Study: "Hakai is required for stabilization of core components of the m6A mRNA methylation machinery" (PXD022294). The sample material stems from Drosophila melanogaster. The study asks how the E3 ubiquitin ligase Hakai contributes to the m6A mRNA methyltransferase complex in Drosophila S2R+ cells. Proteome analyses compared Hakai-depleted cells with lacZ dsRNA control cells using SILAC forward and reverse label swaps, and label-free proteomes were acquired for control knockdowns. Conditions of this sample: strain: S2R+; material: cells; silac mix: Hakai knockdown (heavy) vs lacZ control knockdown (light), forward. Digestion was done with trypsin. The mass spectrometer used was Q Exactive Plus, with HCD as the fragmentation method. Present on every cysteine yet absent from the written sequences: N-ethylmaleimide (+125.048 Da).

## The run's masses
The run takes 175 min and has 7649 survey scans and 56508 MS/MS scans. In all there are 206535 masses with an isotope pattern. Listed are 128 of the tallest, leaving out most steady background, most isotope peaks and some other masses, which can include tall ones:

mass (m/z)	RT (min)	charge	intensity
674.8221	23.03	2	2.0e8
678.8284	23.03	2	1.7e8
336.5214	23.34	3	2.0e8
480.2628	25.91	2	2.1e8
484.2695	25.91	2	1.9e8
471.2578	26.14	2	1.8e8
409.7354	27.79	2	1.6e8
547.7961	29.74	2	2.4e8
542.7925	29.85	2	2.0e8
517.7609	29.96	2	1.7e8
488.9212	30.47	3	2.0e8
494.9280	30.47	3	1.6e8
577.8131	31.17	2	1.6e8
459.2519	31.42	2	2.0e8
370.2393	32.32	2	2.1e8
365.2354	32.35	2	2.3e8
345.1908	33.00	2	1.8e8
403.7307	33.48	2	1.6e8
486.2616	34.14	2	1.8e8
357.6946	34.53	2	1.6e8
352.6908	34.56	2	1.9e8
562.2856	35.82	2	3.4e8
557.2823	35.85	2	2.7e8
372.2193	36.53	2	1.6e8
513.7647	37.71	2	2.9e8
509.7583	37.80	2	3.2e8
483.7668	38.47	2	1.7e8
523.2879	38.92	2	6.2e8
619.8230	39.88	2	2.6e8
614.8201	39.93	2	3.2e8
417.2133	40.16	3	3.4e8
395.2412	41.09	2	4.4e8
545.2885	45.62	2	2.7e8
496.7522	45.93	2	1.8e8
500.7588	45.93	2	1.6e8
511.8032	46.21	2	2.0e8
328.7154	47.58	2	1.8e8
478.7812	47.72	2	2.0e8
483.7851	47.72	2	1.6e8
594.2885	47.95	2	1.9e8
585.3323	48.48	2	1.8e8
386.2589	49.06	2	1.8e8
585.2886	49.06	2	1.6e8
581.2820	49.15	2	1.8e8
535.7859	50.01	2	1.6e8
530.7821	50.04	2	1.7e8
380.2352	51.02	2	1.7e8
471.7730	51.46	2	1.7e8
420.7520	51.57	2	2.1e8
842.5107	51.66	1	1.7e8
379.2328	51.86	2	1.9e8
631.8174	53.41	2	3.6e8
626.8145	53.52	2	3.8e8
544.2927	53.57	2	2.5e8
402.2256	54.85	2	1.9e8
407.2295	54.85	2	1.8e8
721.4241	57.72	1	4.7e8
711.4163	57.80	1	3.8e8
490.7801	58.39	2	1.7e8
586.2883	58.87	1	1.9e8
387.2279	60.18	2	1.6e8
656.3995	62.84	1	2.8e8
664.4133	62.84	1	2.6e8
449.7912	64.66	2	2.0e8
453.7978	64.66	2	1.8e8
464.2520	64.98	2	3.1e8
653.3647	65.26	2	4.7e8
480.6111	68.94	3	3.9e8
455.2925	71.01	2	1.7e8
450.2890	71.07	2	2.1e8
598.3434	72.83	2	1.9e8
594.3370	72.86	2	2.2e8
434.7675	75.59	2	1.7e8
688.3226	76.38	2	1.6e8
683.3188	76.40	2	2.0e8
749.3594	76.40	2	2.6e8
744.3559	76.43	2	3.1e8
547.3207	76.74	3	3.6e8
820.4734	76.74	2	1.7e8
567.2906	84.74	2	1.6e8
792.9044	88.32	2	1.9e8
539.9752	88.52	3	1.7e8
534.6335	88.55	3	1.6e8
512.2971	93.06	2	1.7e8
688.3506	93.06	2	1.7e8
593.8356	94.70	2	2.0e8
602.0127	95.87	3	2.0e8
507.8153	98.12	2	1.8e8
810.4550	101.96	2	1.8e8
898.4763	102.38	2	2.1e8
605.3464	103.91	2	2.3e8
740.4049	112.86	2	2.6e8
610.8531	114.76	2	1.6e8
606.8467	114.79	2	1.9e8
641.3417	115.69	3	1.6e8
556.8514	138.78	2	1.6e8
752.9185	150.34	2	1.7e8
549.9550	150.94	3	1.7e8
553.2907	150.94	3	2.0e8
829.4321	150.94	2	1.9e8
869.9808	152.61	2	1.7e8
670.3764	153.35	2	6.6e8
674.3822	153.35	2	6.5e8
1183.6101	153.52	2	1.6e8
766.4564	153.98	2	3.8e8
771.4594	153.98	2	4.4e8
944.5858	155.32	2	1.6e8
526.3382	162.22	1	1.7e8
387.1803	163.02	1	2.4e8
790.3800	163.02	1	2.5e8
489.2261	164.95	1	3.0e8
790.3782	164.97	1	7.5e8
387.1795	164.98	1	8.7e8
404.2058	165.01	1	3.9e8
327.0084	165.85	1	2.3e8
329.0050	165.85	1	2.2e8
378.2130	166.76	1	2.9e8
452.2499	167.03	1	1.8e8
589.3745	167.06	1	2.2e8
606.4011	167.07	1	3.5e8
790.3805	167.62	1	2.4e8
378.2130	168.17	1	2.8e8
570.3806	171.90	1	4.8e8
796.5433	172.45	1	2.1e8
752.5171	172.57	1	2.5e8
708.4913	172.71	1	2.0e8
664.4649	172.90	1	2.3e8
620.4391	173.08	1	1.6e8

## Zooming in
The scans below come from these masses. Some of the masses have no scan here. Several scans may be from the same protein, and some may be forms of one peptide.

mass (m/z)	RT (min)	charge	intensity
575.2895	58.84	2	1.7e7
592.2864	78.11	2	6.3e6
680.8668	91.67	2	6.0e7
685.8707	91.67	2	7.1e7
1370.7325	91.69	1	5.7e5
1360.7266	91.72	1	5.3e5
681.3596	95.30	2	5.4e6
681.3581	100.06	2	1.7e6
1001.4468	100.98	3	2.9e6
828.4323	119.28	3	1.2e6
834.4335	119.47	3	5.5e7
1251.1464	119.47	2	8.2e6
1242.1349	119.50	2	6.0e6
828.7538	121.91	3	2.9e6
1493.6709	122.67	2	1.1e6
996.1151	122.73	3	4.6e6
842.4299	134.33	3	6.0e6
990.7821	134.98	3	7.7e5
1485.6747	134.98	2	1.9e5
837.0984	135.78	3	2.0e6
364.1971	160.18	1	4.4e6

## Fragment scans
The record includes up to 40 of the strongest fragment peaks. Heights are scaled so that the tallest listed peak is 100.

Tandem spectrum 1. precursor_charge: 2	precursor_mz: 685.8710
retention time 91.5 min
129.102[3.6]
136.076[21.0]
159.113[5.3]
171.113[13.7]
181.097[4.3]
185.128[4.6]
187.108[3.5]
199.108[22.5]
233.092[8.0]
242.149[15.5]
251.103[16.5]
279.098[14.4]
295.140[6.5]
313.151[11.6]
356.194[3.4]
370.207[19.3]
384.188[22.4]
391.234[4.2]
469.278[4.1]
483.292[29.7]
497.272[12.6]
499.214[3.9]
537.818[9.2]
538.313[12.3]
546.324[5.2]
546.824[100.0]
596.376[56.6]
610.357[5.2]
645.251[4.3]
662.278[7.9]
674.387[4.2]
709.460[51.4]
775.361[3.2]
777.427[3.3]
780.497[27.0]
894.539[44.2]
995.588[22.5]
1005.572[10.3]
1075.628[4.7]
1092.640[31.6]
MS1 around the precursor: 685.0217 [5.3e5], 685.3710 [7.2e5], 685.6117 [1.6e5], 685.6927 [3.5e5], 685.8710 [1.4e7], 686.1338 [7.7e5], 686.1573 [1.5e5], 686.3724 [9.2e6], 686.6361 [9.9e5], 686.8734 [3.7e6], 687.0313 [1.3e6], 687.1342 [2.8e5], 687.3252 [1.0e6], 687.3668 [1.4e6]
Rank 1: YDPTNAILLQGR(+10.01)
Match probability: 99%
Source protein: Stress-induced-phosphoprotein 1 (Stip1, Q9VPN5)
Peak labels: {"136.076": "immonium Y", "171.113": "PT-CO internal", "181.097": "PT-H2O internal", "185.128": "y1", "199.108": "PT internal", "242.149": "y2", "251.103": "a2", "279.098": "b2", "295.140": "PTN-H2O internal", "313.151": "PTN internal", "370.207": "y3", "384.188": "PTNA internal", "483.292": "y4", "497.272": "PTNAI internal", "537.818": "y10-H2O 2+", "538.313": "y10-NH3 2+", "546.824": "y10 2+", "596.376": "y5", "610.357": "PTNAIL internal", "645.251": "b6-NH3", "662.278": "b6", "709.460": "y6", "775.361": "b7", "780.497": "y7", "894.539": "y8", "995.588": "y9", "1092.640": "y10"}

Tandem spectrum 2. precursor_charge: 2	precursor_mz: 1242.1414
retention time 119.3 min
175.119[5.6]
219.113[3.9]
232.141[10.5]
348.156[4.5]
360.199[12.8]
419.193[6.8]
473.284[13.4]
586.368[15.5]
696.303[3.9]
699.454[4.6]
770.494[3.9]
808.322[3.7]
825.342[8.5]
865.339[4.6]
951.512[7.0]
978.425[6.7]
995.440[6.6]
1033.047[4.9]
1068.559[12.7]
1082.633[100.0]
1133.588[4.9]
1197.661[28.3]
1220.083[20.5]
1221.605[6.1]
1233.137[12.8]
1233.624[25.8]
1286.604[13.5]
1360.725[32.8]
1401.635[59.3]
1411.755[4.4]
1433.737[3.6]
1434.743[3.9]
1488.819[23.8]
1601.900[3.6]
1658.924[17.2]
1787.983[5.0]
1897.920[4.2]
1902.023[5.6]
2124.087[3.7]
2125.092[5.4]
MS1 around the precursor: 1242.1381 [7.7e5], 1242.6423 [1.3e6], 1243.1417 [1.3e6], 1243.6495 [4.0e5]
Rank 1: AFEAYNEGLKYDPTNAILLQGR
Match probability: 99%
Source protein: Stress-induced-phosphoprotein 1 (Stip1, Q9VPN5)
Peak labels: {"175.119": "y1", "219.113": "b2", "232.141": "y2", "348.156": "b3", "360.199": "y3", "419.193": "b4", "473.284": "y4", "586.368": "y5", "696.303": "b6", "699.454": "y6", "770.494": "y7", "808.322": "b7-NH3", "825.342": "b7", "865.339": "b8-NH3", "951.512": "y17 2+", "978.425": "b9-NH3", "995.440": "b9", "1033.047": "y18 2+", "1068.559": "y19 2+", "1082.633": "y10", "1197.661": "y11", "1233.137": "p-H2O 2+", "1233.624": "p-NH3 2+", "1286.604": "b11", "1360.725": "y12", "1401.635": "b12", "1488.819": "y13", "1601.900": "y14", "1658.924": "y15", "1787.983": "y16", "1902.023": "y17", "2124.087": "b19", "2125.092": "b19 13C"}

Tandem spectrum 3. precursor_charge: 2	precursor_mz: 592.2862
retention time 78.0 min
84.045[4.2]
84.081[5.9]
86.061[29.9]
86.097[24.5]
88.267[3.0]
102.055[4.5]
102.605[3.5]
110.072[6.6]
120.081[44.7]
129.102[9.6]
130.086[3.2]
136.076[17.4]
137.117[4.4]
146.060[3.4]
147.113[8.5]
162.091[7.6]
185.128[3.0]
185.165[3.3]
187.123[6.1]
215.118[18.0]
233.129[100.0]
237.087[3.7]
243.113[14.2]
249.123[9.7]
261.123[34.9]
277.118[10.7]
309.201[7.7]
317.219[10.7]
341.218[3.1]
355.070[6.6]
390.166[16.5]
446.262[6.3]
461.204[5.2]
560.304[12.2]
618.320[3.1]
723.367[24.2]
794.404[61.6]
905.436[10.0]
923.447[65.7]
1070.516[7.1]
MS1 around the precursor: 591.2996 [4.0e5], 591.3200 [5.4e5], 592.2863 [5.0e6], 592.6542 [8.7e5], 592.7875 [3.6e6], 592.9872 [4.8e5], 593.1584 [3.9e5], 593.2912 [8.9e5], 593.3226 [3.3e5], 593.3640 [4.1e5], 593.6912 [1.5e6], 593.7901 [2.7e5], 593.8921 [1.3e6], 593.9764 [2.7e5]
Rank 1: (+42.01)-AFEAYNEGLK
Match probability: 85%
Source protein: Stress-induced-phosphoprotein 1 (Stip1, Q9VPN5)
Peak labels: {"84.045": "immonium E-H2O", "84.081": "immonium K-NH3", "86.061": "a1", "86.097": "immonium L/I", "102.055": "immonium E", "120.081": "immonium F", "129.102": "y1-H2O", "130.086": "y1-NH3", "136.076": "immonium Y", "147.113": "y1", "233.129": "a2", "243.113": "b2-H2O", "249.123": "FE-CO internal", "261.123": "b2", "277.118": "FE internal", "317.219": "y3", "390.166": "b3", "446.262": "y4", "461.204": "b4", "560.304": "y5", "723.367": "y6", "794.404": "y7", "905.436": "y8-H2O", "923.447": "y8", "1070.516": "y9"}

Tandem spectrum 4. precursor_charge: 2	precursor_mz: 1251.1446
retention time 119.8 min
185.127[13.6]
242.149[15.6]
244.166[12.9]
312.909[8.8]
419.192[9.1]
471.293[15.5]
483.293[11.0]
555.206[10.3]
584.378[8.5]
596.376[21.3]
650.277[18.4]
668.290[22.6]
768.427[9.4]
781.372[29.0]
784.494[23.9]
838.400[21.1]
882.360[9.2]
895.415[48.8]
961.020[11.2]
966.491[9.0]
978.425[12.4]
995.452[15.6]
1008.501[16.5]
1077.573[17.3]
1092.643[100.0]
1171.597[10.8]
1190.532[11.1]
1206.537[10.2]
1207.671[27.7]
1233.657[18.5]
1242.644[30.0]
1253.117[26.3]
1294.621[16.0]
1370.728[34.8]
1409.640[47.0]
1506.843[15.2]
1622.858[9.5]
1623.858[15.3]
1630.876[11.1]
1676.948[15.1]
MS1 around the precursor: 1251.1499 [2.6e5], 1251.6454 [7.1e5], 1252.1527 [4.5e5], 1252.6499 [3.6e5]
Relative to scan 2, this peptide measures about 18.01 Da heavier. The peaks in common include scan 2's b4 and b9. Shifted by that mass, divided by the ion's charge: scan 2's y13 to 1506.843, y15 to 1676.948, y19 2+ to 1077.573.
Rank 1: AFEAYNEGLK(+8.01)YDPTNAILLQGR(+10.01)
Match probability: 99%
Source protein: Stress-induced-phosphoprotein 1 (Stip1, Q9VPN5)
Peak labels: {"185.127": "y1", "242.149": "y2", "419.192": "b4", "483.293": "y4", "596.376": "y5", "882.360": "b8", "978.425": "b9-NH3", "995.452": "b9", "1077.573": "y19 2+", "1092.643": "y10", "1207.671": "y11", "1242.644": "p-NH3 2+", "1294.621": "b11", "1370.728": "y12", "1409.640": "b12", "1506.843": "y13", "1676.948": "y15"}

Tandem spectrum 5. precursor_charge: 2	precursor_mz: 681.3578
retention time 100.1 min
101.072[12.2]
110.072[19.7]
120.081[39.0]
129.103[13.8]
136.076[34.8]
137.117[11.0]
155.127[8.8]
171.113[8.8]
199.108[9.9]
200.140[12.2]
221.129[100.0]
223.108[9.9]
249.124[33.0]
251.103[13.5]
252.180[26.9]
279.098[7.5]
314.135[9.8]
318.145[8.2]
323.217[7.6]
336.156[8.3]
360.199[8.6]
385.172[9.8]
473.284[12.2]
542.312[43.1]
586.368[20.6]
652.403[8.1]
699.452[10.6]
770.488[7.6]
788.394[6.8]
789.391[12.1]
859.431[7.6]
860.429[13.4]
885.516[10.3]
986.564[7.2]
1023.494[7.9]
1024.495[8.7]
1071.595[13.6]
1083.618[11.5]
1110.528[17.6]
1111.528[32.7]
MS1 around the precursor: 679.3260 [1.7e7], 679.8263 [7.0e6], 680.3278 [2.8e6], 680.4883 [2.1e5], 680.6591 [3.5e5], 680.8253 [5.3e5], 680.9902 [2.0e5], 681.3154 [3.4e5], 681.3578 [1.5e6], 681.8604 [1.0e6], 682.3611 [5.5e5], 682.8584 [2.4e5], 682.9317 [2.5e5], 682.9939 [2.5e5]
Against scan 1, the neutral mass is about 9.03 Da lighter. The peaks in common include that scan's b2. Moved by the same mass, divided by the ion's charge: that scan's y8 to 885.516, y9 to 986.564, y10 to 1083.618, y10 2+ to 542.312.
Rank 1: YDPTN(+0.98)AILLQGR
Match probability: 99%
Source protein: Stress-induced-phosphoprotein 1 (Stip1, Q9VPN5)
Peak labels: {"101.072": "immonium Q", "136.076": "immonium Y", "251.103": "a2", "279.098": "b2", "314.135": "DPT internal", "360.199": "y3", "385.172": "PTN(+0.98)A internal", "473.284": "y4", "542.312": "y10 2+", "586.368": "y5", "699.452": "y6", "770.488": "y7", "885.516": "y8", "986.564": "y9", "1083.618": "y10"}

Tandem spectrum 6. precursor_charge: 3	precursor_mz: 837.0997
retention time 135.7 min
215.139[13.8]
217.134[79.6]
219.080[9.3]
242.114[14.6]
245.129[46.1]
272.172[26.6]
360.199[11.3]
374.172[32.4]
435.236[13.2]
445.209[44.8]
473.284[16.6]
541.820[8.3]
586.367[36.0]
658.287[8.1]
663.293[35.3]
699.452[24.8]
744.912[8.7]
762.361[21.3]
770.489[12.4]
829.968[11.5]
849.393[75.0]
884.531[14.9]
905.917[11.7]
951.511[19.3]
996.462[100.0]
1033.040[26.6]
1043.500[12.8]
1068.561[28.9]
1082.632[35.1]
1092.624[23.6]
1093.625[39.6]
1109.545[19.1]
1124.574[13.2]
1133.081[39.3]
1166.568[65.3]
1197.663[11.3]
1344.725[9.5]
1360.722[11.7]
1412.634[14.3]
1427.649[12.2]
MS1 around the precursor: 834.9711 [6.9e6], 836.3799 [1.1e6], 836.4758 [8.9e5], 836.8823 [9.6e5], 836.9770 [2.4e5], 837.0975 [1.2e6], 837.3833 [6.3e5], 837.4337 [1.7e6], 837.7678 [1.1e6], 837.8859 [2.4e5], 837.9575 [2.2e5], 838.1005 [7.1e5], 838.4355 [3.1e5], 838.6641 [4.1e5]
Against scan 2, this peptide measures about 26.01 Da heavier. The peaks in common include scan 2's y6, y7, y10, y11, y12, y17 2+, y18 2+ and y19 2+. Shifted by that mass: that scan's b2 to 245.129, b3 to 374.172, b4 to 445.209, b12 to 1427.649.
Rank 1: (+26.02)-AFEAYNEGLKYDPTNAILLQGR
Match probability: 80%
Source protein: Stress-induced-phosphoprotein 1 (Stip1, Q9VPN5), if the peptide is right
Peak labels: {"217.134": "a2", "245.129": "b2", "360.199": "y3", "374.172": "b3", "445.209": "b4", "473.284": "y4", "541.820": "y10 2+", "586.367": "y5", "699.452": "y6", "744.912": "y13 2+", "770.489": "y7", "829.968": "y15 2+", "884.531": "y8", "905.917": "b16 2+", "951.511": "y17 2+", "1033.040": "y18 2+", "1068.561": "y19 2+", "1082.632": "y10", "1124.574": "y20-NH3 2+", "1133.081": "y20 2+", "1197.663": "y11", "1360.722": "y12", "1427.649": "b12"}

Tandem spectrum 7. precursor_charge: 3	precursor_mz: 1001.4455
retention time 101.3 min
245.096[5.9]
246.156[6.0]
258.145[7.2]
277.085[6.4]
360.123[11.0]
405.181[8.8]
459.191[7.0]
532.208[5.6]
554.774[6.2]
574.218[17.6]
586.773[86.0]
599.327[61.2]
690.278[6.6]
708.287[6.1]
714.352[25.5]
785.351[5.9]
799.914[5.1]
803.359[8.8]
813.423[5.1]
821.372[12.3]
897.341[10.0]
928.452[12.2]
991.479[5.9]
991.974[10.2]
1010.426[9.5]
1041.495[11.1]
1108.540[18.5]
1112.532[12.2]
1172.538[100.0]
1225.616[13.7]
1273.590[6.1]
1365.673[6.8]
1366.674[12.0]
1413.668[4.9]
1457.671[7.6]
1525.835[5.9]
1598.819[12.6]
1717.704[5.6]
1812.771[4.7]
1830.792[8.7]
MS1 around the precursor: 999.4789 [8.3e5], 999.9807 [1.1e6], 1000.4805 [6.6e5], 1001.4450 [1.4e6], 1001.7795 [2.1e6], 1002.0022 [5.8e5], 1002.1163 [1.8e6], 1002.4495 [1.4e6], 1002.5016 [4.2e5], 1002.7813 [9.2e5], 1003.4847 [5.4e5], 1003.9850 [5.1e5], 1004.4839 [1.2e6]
Rank 1: METTASALSFM(+31.99)QSQGDIPM(+15.99)DVDPQQAR
Match probability: 20%
Alternative assignments: M(+31.99)ETTASALSFMQSQGDIPM(+15.99)DVDPQQAR - 15%
Source protein: Stress-induced-phosphoprotein 1 (Stip1, Q9VPN5), if the peptide is right
Peak labels (first sequence): {"245.096": "PM(+15.99) internal", "246.156": "y2", "360.123": "PM(+15.99)D internal", "459.191": "PM(+15.99)DV internal", "554.774": "y10-CH4SO 2+", "574.218": "PM(+15.99)DVD internal", "586.773": "y10 2+", "599.327": "y5", "714.352": "y6", "813.423": "y7", "928.452": "y8", "1108.540": "y10-CH4SO", "1172.538": "y10", "1457.671": "y13", "1717.704": "b16", "1812.771": "b17-H2O", "1830.792": "b17"}

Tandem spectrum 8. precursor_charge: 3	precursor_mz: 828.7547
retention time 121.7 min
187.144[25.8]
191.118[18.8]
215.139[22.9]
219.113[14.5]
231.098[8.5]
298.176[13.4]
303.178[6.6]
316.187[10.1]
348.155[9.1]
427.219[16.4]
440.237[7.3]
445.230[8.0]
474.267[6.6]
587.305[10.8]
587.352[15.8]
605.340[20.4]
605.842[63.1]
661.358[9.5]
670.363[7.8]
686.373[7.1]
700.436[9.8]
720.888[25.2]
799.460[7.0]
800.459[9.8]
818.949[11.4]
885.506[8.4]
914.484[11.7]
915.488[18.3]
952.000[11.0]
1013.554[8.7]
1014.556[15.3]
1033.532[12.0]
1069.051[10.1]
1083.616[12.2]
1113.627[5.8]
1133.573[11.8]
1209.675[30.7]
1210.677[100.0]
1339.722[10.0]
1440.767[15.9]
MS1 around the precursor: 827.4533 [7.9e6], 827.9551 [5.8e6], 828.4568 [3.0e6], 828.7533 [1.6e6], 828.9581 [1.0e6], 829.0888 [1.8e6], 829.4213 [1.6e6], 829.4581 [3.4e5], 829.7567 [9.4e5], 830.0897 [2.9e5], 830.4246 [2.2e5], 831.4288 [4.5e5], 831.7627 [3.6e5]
Compared with scan 2, this peptide measures about 0.97 Da heavier. The peaks in common include that scan's b2 and b3. Moved by the same mass, divided by the ion's charge: scan 2's y4 to 474.267, y5 to 587.352, y6 to 700.436, y10 to 1083.616, y17 2+ to 952.000.
Rank 1: AFEAYNEGLKYDPTNAILLQ(+0.98)GR
Match probability: 85%
Source protein: Stress-induced-phosphoprotein 1 (Stip1, Q9VPN5)
Peak labels: {"191.118": "a2", "219.113": "b2", "348.155": "b3", "474.267": "y4", "587.352": "y5", "700.436": "y6", "952.000": "y17 2+", "1033.532": "y18 2+", "1069.051": "y19 2+", "1083.616": "y10", "1133.573": "y20 2+"}

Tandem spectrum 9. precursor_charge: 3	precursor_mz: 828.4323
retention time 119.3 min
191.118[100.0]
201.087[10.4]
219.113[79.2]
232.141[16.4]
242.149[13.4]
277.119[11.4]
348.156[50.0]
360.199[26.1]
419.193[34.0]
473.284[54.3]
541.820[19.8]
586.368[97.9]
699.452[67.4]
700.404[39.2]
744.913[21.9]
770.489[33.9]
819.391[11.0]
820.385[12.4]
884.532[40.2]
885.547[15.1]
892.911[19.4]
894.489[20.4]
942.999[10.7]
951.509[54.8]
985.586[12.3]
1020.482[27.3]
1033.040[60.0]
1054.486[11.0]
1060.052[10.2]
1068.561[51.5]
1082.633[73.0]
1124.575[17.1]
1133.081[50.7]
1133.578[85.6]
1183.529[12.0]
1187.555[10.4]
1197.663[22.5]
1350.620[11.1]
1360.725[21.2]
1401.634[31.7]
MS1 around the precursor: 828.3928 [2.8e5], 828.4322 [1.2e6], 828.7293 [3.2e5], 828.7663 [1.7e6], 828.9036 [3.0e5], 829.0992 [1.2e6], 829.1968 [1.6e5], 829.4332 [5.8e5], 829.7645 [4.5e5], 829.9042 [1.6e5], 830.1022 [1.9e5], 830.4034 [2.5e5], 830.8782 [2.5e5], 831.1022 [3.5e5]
The same neutral mass as scan 2, at another charge and at about the same time. Recurring here: that scan's y6, y7, y10, y11, y12, y17 2+, y18 2+ and y19 2+.
Rank 1: AFEAYNEGLKYDPTNAILLQGR
Match probability: 90%
Source protein: Stress-induced-phosphoprotein 1 (Stip1, Q9VPN5)
Peak labels: {"191.118": "a2", "201.087": "EA internal", "219.113": "b2", "232.141": "y2", "242.149": "LQ internal", "277.119": "FE internal", "348.156": "b3", "360.199": "y3", "419.193": "b4", "473.284": "y4", "541.820": "y10 2+", "586.368": "y5", "699.452": "y6", "744.913": "y13 2+", "770.489": "y7", "884.532": "y8", "892.911": "b16 2+", "894.489": "y16 2+", "942.999": "y17-NH3 2+", "951.509": "y17 2+", "985.586": "y9", "1033.040": "y18 2+", "1060.052": "y19-NH3 2+", "1068.561": "y19 2+", "1082.633": "y10", "1124.575": "y20-NH3 2+", "1133.081": "y20 2+", "1133.578": "y20 2+ 13C", "1197.663": "y11", "1360.725": "y12", "1401.634": "b12"}

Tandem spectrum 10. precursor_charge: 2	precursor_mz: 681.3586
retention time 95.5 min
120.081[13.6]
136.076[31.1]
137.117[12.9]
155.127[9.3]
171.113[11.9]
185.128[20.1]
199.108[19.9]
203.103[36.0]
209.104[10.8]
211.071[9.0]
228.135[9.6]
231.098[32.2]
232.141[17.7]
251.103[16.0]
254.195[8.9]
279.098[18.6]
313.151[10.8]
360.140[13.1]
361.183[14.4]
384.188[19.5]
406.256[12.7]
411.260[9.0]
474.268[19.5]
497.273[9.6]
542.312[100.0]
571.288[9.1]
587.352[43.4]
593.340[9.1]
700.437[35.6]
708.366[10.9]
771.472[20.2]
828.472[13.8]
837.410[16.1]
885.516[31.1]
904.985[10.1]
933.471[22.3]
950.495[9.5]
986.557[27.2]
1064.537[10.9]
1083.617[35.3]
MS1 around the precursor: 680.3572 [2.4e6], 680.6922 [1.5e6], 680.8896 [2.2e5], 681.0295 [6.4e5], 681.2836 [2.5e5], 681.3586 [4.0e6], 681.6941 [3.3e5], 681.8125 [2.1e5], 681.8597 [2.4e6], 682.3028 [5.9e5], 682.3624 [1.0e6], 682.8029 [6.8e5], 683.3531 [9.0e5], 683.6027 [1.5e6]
The same precursor as scan 5, but 5 min earlier. A modification may sit on another residue here, which would move the fragments between the two sites. Shared peaks include scan 5's b2, y8, y9, y10 and y10 2+.
Rank 1: YDPTNAILLQ(+0.98)GR
Match probability: 99%
Source protein: Stress-induced-phosphoprotein 1 (Stip1, Q9VPN5)
Peak labels: {"136.076": "immonium Y", "171.113": "PT-CO internal", "185.128": "AI internal", "199.108": "PT internal", "232.141": "y2", "251.103": "a2", "279.098": "b2", "313.151": "PTN internal", "361.183": "y3", "384.188": "PTNA internal", "474.268": "y4", "497.273": "PTNAI internal", "542.312": "y10 2+", "587.352": "y5", "700.437": "y6", "771.472": "y7", "885.516": "y8", "986.557": "y9", "1083.617": "y10"}

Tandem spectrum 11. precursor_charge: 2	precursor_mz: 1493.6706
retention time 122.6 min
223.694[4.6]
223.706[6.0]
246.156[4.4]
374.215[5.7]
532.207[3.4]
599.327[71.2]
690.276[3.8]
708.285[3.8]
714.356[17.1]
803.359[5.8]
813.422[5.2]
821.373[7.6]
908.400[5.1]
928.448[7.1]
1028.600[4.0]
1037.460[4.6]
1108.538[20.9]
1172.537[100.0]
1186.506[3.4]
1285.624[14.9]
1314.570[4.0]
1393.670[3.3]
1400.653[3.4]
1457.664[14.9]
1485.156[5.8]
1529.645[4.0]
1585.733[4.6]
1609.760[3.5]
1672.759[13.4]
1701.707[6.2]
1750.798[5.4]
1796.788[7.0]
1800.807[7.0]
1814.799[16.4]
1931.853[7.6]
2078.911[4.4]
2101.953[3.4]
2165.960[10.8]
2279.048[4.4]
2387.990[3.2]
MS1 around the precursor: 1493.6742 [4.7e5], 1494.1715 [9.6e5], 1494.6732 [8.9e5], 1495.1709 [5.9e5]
Rank 1: M(+15.99)ETTASALSFMQSQGDIPM(+15.99)DVDPQQAR
Match probability: 99%
Source protein: Stress-induced-phosphoprotein 1 (Stip1, Q9VPN5)
Peak labels: {"246.156": "y2", "374.215": "y3", "532.207": "b5-H2O", "599.327": "y5", "690.276": "b7-H2O", "708.285": "b7", "714.356": "y6", "803.359": "b8-H2O", "813.422": "y7", "821.373": "b8", "908.400": "b9", "928.448": "y8", "1037.460": "b10-H2O", "1108.538": "y10-CH4SO", "1172.537": "y10", "1186.506": "b11", "1285.624": "y11", "1314.570": "b12", "1393.670": "y13-CH4SO", "1400.653": "y12", "1457.664": "y13", "1485.156": "p-NH3 2+", "1529.645": "b14", "1585.733": "y14", "1672.759": "y15", "1701.707": "b16", "1750.798": "b17-CH4SO", "1796.788": "b17-H2O", "1800.807": "y16", "1814.799": "b17", "1931.853": "y17", "2078.911": "y18", "2101.953": "y19-CH4SO", "2165.960": "y19", "2279.048": "y20", "2387.990": "b22"}

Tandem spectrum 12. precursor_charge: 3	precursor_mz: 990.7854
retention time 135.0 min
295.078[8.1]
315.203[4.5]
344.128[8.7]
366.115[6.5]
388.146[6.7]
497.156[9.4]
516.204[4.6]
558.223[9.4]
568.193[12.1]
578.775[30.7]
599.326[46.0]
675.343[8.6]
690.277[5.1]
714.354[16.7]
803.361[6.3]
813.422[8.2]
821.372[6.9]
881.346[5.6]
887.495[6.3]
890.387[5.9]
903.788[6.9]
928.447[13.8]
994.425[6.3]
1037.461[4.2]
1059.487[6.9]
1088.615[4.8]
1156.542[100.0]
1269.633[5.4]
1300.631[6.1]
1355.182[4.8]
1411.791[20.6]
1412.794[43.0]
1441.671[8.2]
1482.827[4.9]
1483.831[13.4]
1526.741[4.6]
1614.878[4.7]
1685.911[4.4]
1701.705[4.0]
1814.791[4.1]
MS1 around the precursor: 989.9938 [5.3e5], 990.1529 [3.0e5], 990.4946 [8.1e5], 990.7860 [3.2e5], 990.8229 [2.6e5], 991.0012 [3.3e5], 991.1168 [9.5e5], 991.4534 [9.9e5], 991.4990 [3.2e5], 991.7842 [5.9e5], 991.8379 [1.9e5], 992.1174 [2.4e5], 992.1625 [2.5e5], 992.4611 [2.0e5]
Compared with scan 11, this peptide measures about 15.99 Da lighter. The peaks in common include that scan's b8, b16, b17, y5, y6, y7 and y8. Shifted by that mass: scan 11's y10 to 1156.542, y11 to 1269.633, y13 to 1441.671.
Rank 1: M(+15.99)ETTASALSFMQSQGDIPMDVDPQQAR
Match probability: 90%
Source protein: Stress-induced-phosphoprotein 1 (Stip1, Q9VPN5)
Peak labels: {"344.128": "PMD internal", "388.146": "SQGD internal", "558.223": "PMDVD internal", "578.775": "y10 2+", "599.326": "y5", "690.277": "b7-H2O", "714.354": "y6", "803.361": "b8-H2O", "813.422": "y7", "821.372": "b8", "890.387": "b9-H2O", "928.447": "y8", "1037.461": "b10-H2O", "1059.487": "y9", "1156.542": "y10", "1269.633": "y11", "1441.671": "y13", "1701.705": "b16", "1814.791": "b17"}

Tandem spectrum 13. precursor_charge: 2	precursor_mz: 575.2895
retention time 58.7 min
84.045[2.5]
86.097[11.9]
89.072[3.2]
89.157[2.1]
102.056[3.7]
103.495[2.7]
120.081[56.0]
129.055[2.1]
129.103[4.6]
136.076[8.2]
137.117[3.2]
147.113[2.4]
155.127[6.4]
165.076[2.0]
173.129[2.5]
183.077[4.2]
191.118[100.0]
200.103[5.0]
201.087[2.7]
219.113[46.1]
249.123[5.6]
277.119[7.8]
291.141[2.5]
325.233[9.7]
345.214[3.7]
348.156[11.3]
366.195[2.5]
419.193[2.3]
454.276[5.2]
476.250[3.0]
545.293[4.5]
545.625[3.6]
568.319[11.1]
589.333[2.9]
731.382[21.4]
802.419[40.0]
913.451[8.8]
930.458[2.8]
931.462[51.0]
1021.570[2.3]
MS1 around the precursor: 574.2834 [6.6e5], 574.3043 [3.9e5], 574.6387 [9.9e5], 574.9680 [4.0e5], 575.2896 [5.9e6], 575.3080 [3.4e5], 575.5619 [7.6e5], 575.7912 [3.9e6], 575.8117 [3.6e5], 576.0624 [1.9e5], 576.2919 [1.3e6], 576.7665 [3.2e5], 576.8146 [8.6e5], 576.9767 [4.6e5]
Compared with scan 2, this peptide measures about 1333.70 Da lighter. Recurring here: that scan's b2, b3 and b4. Shifted by that mass, divided by the ion's charge: that scan's y16 to 454.276 (y4 here), y17 to 568.319 (y5 here), y18 2+ to 366.195 (y6 2+ here).
Rank 1: AFEAYNEGLK(+8.01)
Match probability: 99%
Source protein: Stress-induced-phosphoprotein 1 (Stip1, Q9VPN5)
Peak labels: {"84.045": "immonium E-H2O", "86.097": "immonium L/I", "102.056": "immonium E", "120.081": "immonium F", "136.076": "immonium Y", "137.117": "y1-H2O", "155.127": "y1", "183.077": "EA-H2O internal", "191.118": "a2", "201.087": "EA internal", "219.113": "b2", "249.123": "FE-CO internal", "277.119": "FE internal", "325.233": "y3", "348.156": "b3", "366.195": "y6 2+", "419.193": "b4", "454.276": "y4", "568.319": "y5", "731.382": "y6", "802.419": "y7", "913.451": "y8-H2O", "931.462": "y8"}

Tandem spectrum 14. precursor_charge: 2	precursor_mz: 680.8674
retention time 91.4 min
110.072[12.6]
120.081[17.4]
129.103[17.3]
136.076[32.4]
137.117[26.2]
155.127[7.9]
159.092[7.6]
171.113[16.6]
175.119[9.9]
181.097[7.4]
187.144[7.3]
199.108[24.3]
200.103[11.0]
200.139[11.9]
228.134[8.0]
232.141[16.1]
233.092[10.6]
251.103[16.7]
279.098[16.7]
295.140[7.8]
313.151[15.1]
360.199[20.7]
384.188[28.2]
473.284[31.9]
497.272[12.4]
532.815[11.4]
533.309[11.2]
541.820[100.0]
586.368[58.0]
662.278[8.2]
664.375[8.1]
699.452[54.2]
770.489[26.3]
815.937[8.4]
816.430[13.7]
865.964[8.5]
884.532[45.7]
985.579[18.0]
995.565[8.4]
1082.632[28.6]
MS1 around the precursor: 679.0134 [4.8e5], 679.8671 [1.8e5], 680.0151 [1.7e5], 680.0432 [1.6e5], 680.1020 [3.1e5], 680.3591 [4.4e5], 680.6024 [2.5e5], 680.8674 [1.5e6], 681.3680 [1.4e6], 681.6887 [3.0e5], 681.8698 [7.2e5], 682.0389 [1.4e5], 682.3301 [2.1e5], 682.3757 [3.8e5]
Compared with scan 5, this peptide measures about 0.98 Da lighter. Shared peaks include scan 5's b2, y3, y4, y5, y6 and y7. Moved by the same mass, divided by the ion's charge: that scan's y8 to 884.532, y9 to 985.579, y10 to 1082.632, y10 2+ to 541.820.
Rank 1: YDPTNAILLQGR
Match probability: 99%
Source protein: Stress-induced-phosphoprotein 1 (Stip1, Q9VPN5)
Peak labels: {"136.076": "immonium Y", "171.113": "PT-CO internal", "175.119": "y1", "181.097": "PT-H2O internal", "199.108": "PT internal", "232.141": "y2", "251.103": "a2", "279.098": "b2", "295.140": "PTN-H2O internal", "313.151": "PTN internal", "360.199": "y3", "384.188": "PTNA internal", "473.284": "y4", "497.272": "PTNAI internal", "532.815": "y10-H2O 2+", "533.309": "y10-NH3 2+", "541.820": "y10 2+", "586.368": "y5", "662.278": "b6", "699.452": "y6", "770.489": "y7", "884.532": "y8", "985.579": "y9", "1082.632": "y10"}

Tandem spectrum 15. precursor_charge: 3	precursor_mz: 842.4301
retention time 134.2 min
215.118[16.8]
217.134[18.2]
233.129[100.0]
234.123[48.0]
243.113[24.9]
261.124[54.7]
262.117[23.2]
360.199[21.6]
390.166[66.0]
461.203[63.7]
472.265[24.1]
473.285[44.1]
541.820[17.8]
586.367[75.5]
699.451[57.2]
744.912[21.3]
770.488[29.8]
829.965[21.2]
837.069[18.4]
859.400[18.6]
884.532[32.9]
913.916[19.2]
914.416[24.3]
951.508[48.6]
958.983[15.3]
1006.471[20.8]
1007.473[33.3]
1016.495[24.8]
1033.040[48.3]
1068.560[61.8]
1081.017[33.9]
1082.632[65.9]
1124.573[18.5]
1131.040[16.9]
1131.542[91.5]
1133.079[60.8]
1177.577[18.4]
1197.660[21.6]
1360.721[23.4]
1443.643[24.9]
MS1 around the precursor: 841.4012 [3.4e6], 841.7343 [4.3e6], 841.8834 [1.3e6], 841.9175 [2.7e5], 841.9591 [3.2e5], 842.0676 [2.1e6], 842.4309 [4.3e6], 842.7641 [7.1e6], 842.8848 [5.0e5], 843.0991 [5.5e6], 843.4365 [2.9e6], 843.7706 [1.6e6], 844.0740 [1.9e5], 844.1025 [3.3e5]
Relative to scan 9, this peptide measures about 41.99 Da heavier. Recurring here: scan 9's y10 2+, y11, y12, y13 2+, y17 2+, y18 2+, y19 2+ and y20 2+. Shifted by that mass, divided by the ion's charge: that scan's b12 to 1443.643, b16 2+ to 913.916.
Rank 1: (+42.01)-AFEAYNEGLKYDPTNAILLQGR
Match probability: 70%
Source protein: Stress-induced-phosphoprotein 1 (Stip1, Q9VPN5), if the peptide is right
Peak labels: {"233.129": "a2", "243.113": "b2-H2O", "261.124": "b2", "360.199": "y3", "390.166": "b3", "461.203": "b4", "473.285": "y4", "541.820": "y10 2+", "586.367": "y5", "699.451": "y6", "744.912": "y13 2+", "770.488": "y7", "829.965": "y15 2+", "884.532": "y8", "913.916": "b16 2+", "914.416": "b16 2+ 13C", "951.508": "y17 2+", "1033.040": "y18 2+", "1068.560": "y19 2+", "1082.632": "y10", "1124.573": "y20-NH3 2+", "1133.079": "y20 2+", "1197.660": "y11", "1360.721": "y12", "1443.643": "b12"}

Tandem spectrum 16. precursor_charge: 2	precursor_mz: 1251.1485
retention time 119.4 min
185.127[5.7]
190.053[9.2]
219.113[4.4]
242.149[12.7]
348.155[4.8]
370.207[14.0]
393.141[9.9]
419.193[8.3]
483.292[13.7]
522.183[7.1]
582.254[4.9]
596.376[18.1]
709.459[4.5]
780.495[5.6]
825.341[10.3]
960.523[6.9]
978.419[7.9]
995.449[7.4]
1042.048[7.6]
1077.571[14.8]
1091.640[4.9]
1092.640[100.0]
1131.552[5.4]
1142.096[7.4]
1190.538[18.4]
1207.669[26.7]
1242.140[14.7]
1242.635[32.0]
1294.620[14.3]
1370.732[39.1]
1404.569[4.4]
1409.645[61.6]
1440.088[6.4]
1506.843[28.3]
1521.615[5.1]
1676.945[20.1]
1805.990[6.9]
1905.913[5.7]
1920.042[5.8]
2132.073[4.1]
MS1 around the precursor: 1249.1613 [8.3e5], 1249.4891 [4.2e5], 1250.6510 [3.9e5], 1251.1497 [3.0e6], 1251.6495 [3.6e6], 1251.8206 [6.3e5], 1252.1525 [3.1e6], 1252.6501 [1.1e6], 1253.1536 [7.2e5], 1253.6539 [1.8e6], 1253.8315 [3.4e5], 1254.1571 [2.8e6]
Same precursor as scan 4 and at about the same time. The peaks in common include that scan's y4, y5, y10, y11, y12, y13, y15 and y19 2+.
Rank 1: AFEAYNEGLK(+8.01)YDPTNAILLQGR(+10.01)
Match probability: 99%
Source protein: Stress-induced-phosphoprotein 1 (Stip1, Q9VPN5)
Peak labels: {"185.127": "y1", "219.113": "b2", "242.149": "y2", "348.155": "b3", "370.207": "y3", "419.193": "b4", "483.292": "y4", "582.254": "b5", "596.376": "y5", "709.459": "y6", "780.495": "y7", "825.341": "b7", "960.523": "y17 2+", "978.419": "b9-NH3", "995.449": "b9", "1042.048": "y18 2+", "1077.571": "y19 2+", "1092.640": "y10", "1131.552": "b10", "1142.096": "y20 2+", "1207.669": "y11", "1242.140": "p-H2O 2+", "1242.635": "p-NH3 2+", "1294.620": "b11", "1370.732": "y12", "1409.645": "b12", "1506.843": "y13", "1676.945": "y15", "1805.990": "y16", "1905.913": "b17", "1920.042": "y17", "2132.073": "b19"}

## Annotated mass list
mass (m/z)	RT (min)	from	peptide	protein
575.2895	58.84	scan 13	AFEAYNEGLK(+8.01)	Stip1
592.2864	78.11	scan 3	(+42.01)-AFEAYNEGLK	Stip1
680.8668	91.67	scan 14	YDPTNAILLQGR	Stip1
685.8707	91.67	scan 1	YDPTNAILLQGR(+10.01)	Stip1
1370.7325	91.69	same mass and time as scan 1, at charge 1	YDPTNAILLQGR(+10.01)	Stip1
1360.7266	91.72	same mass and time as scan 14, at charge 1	YDPTNAILLQGR	Stip1
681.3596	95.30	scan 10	YDPTNAILLQ(+0.98)GR	Stip1
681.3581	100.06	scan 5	YDPTN(+0.98)AILLQGR	Stip1
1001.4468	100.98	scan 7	METTASALSFM(+31.99)QSQGDIPM(+15.99)DVDPQQAR (only a guess)	Stip1, if the peptide is right
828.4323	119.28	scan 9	AFEAYNEGLKYDPTNAILLQGR	Stip1
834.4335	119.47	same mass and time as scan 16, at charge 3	AFEAYNEGLK(+8.01)YDPTNAILLQGR(+10.01)	Stip1
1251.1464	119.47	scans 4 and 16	AFEAYNEGLK(+8.01)YDPTNAILLQGR(+10.01)	Stip1
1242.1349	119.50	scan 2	AFEAYNEGLKYDPTNAILLQGR	Stip1
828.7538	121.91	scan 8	AFEAYNEGLKYDPTNAILLQ(+0.98)GR	Stip1
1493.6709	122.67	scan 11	M(+15.99)ETTASALSFMQSQGDIPM(+15.99)DVDPQQAR	Stip1
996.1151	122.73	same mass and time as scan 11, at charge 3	M(+15.99)ETTASALSFMQSQGDIPM(+15.99)DVDPQQAR	Stip1
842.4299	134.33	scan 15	(+42.01)-AFEAYNEGLKYDPTNAILLQGR (uncertain)	Stip1, if the peptide is right
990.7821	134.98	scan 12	M(+15.99)ETTASALSFMQSQGDIPMDVDPQQAR	Stip1
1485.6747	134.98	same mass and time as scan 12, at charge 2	M(+15.99)ETTASALSFMQSQGDIPMDVDPQQAR	Stip1
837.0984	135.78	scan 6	(+26.02)-AFEAYNEGLKYDPTNAILLQGR (uncertain)	Stip1, if the peptide is right
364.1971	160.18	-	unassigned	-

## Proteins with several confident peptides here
- Scans 1, 2, 3, 4, 5, 8, 9, 10, 11, 12, 13, 14 and 16: 4 peptides of Stress-induced-phosphoprotein 1 (Stip1, Q9VPN5). These scans cover residues 91-139 of its 490 residues. Scans 6, 7 and 15 may belong here too.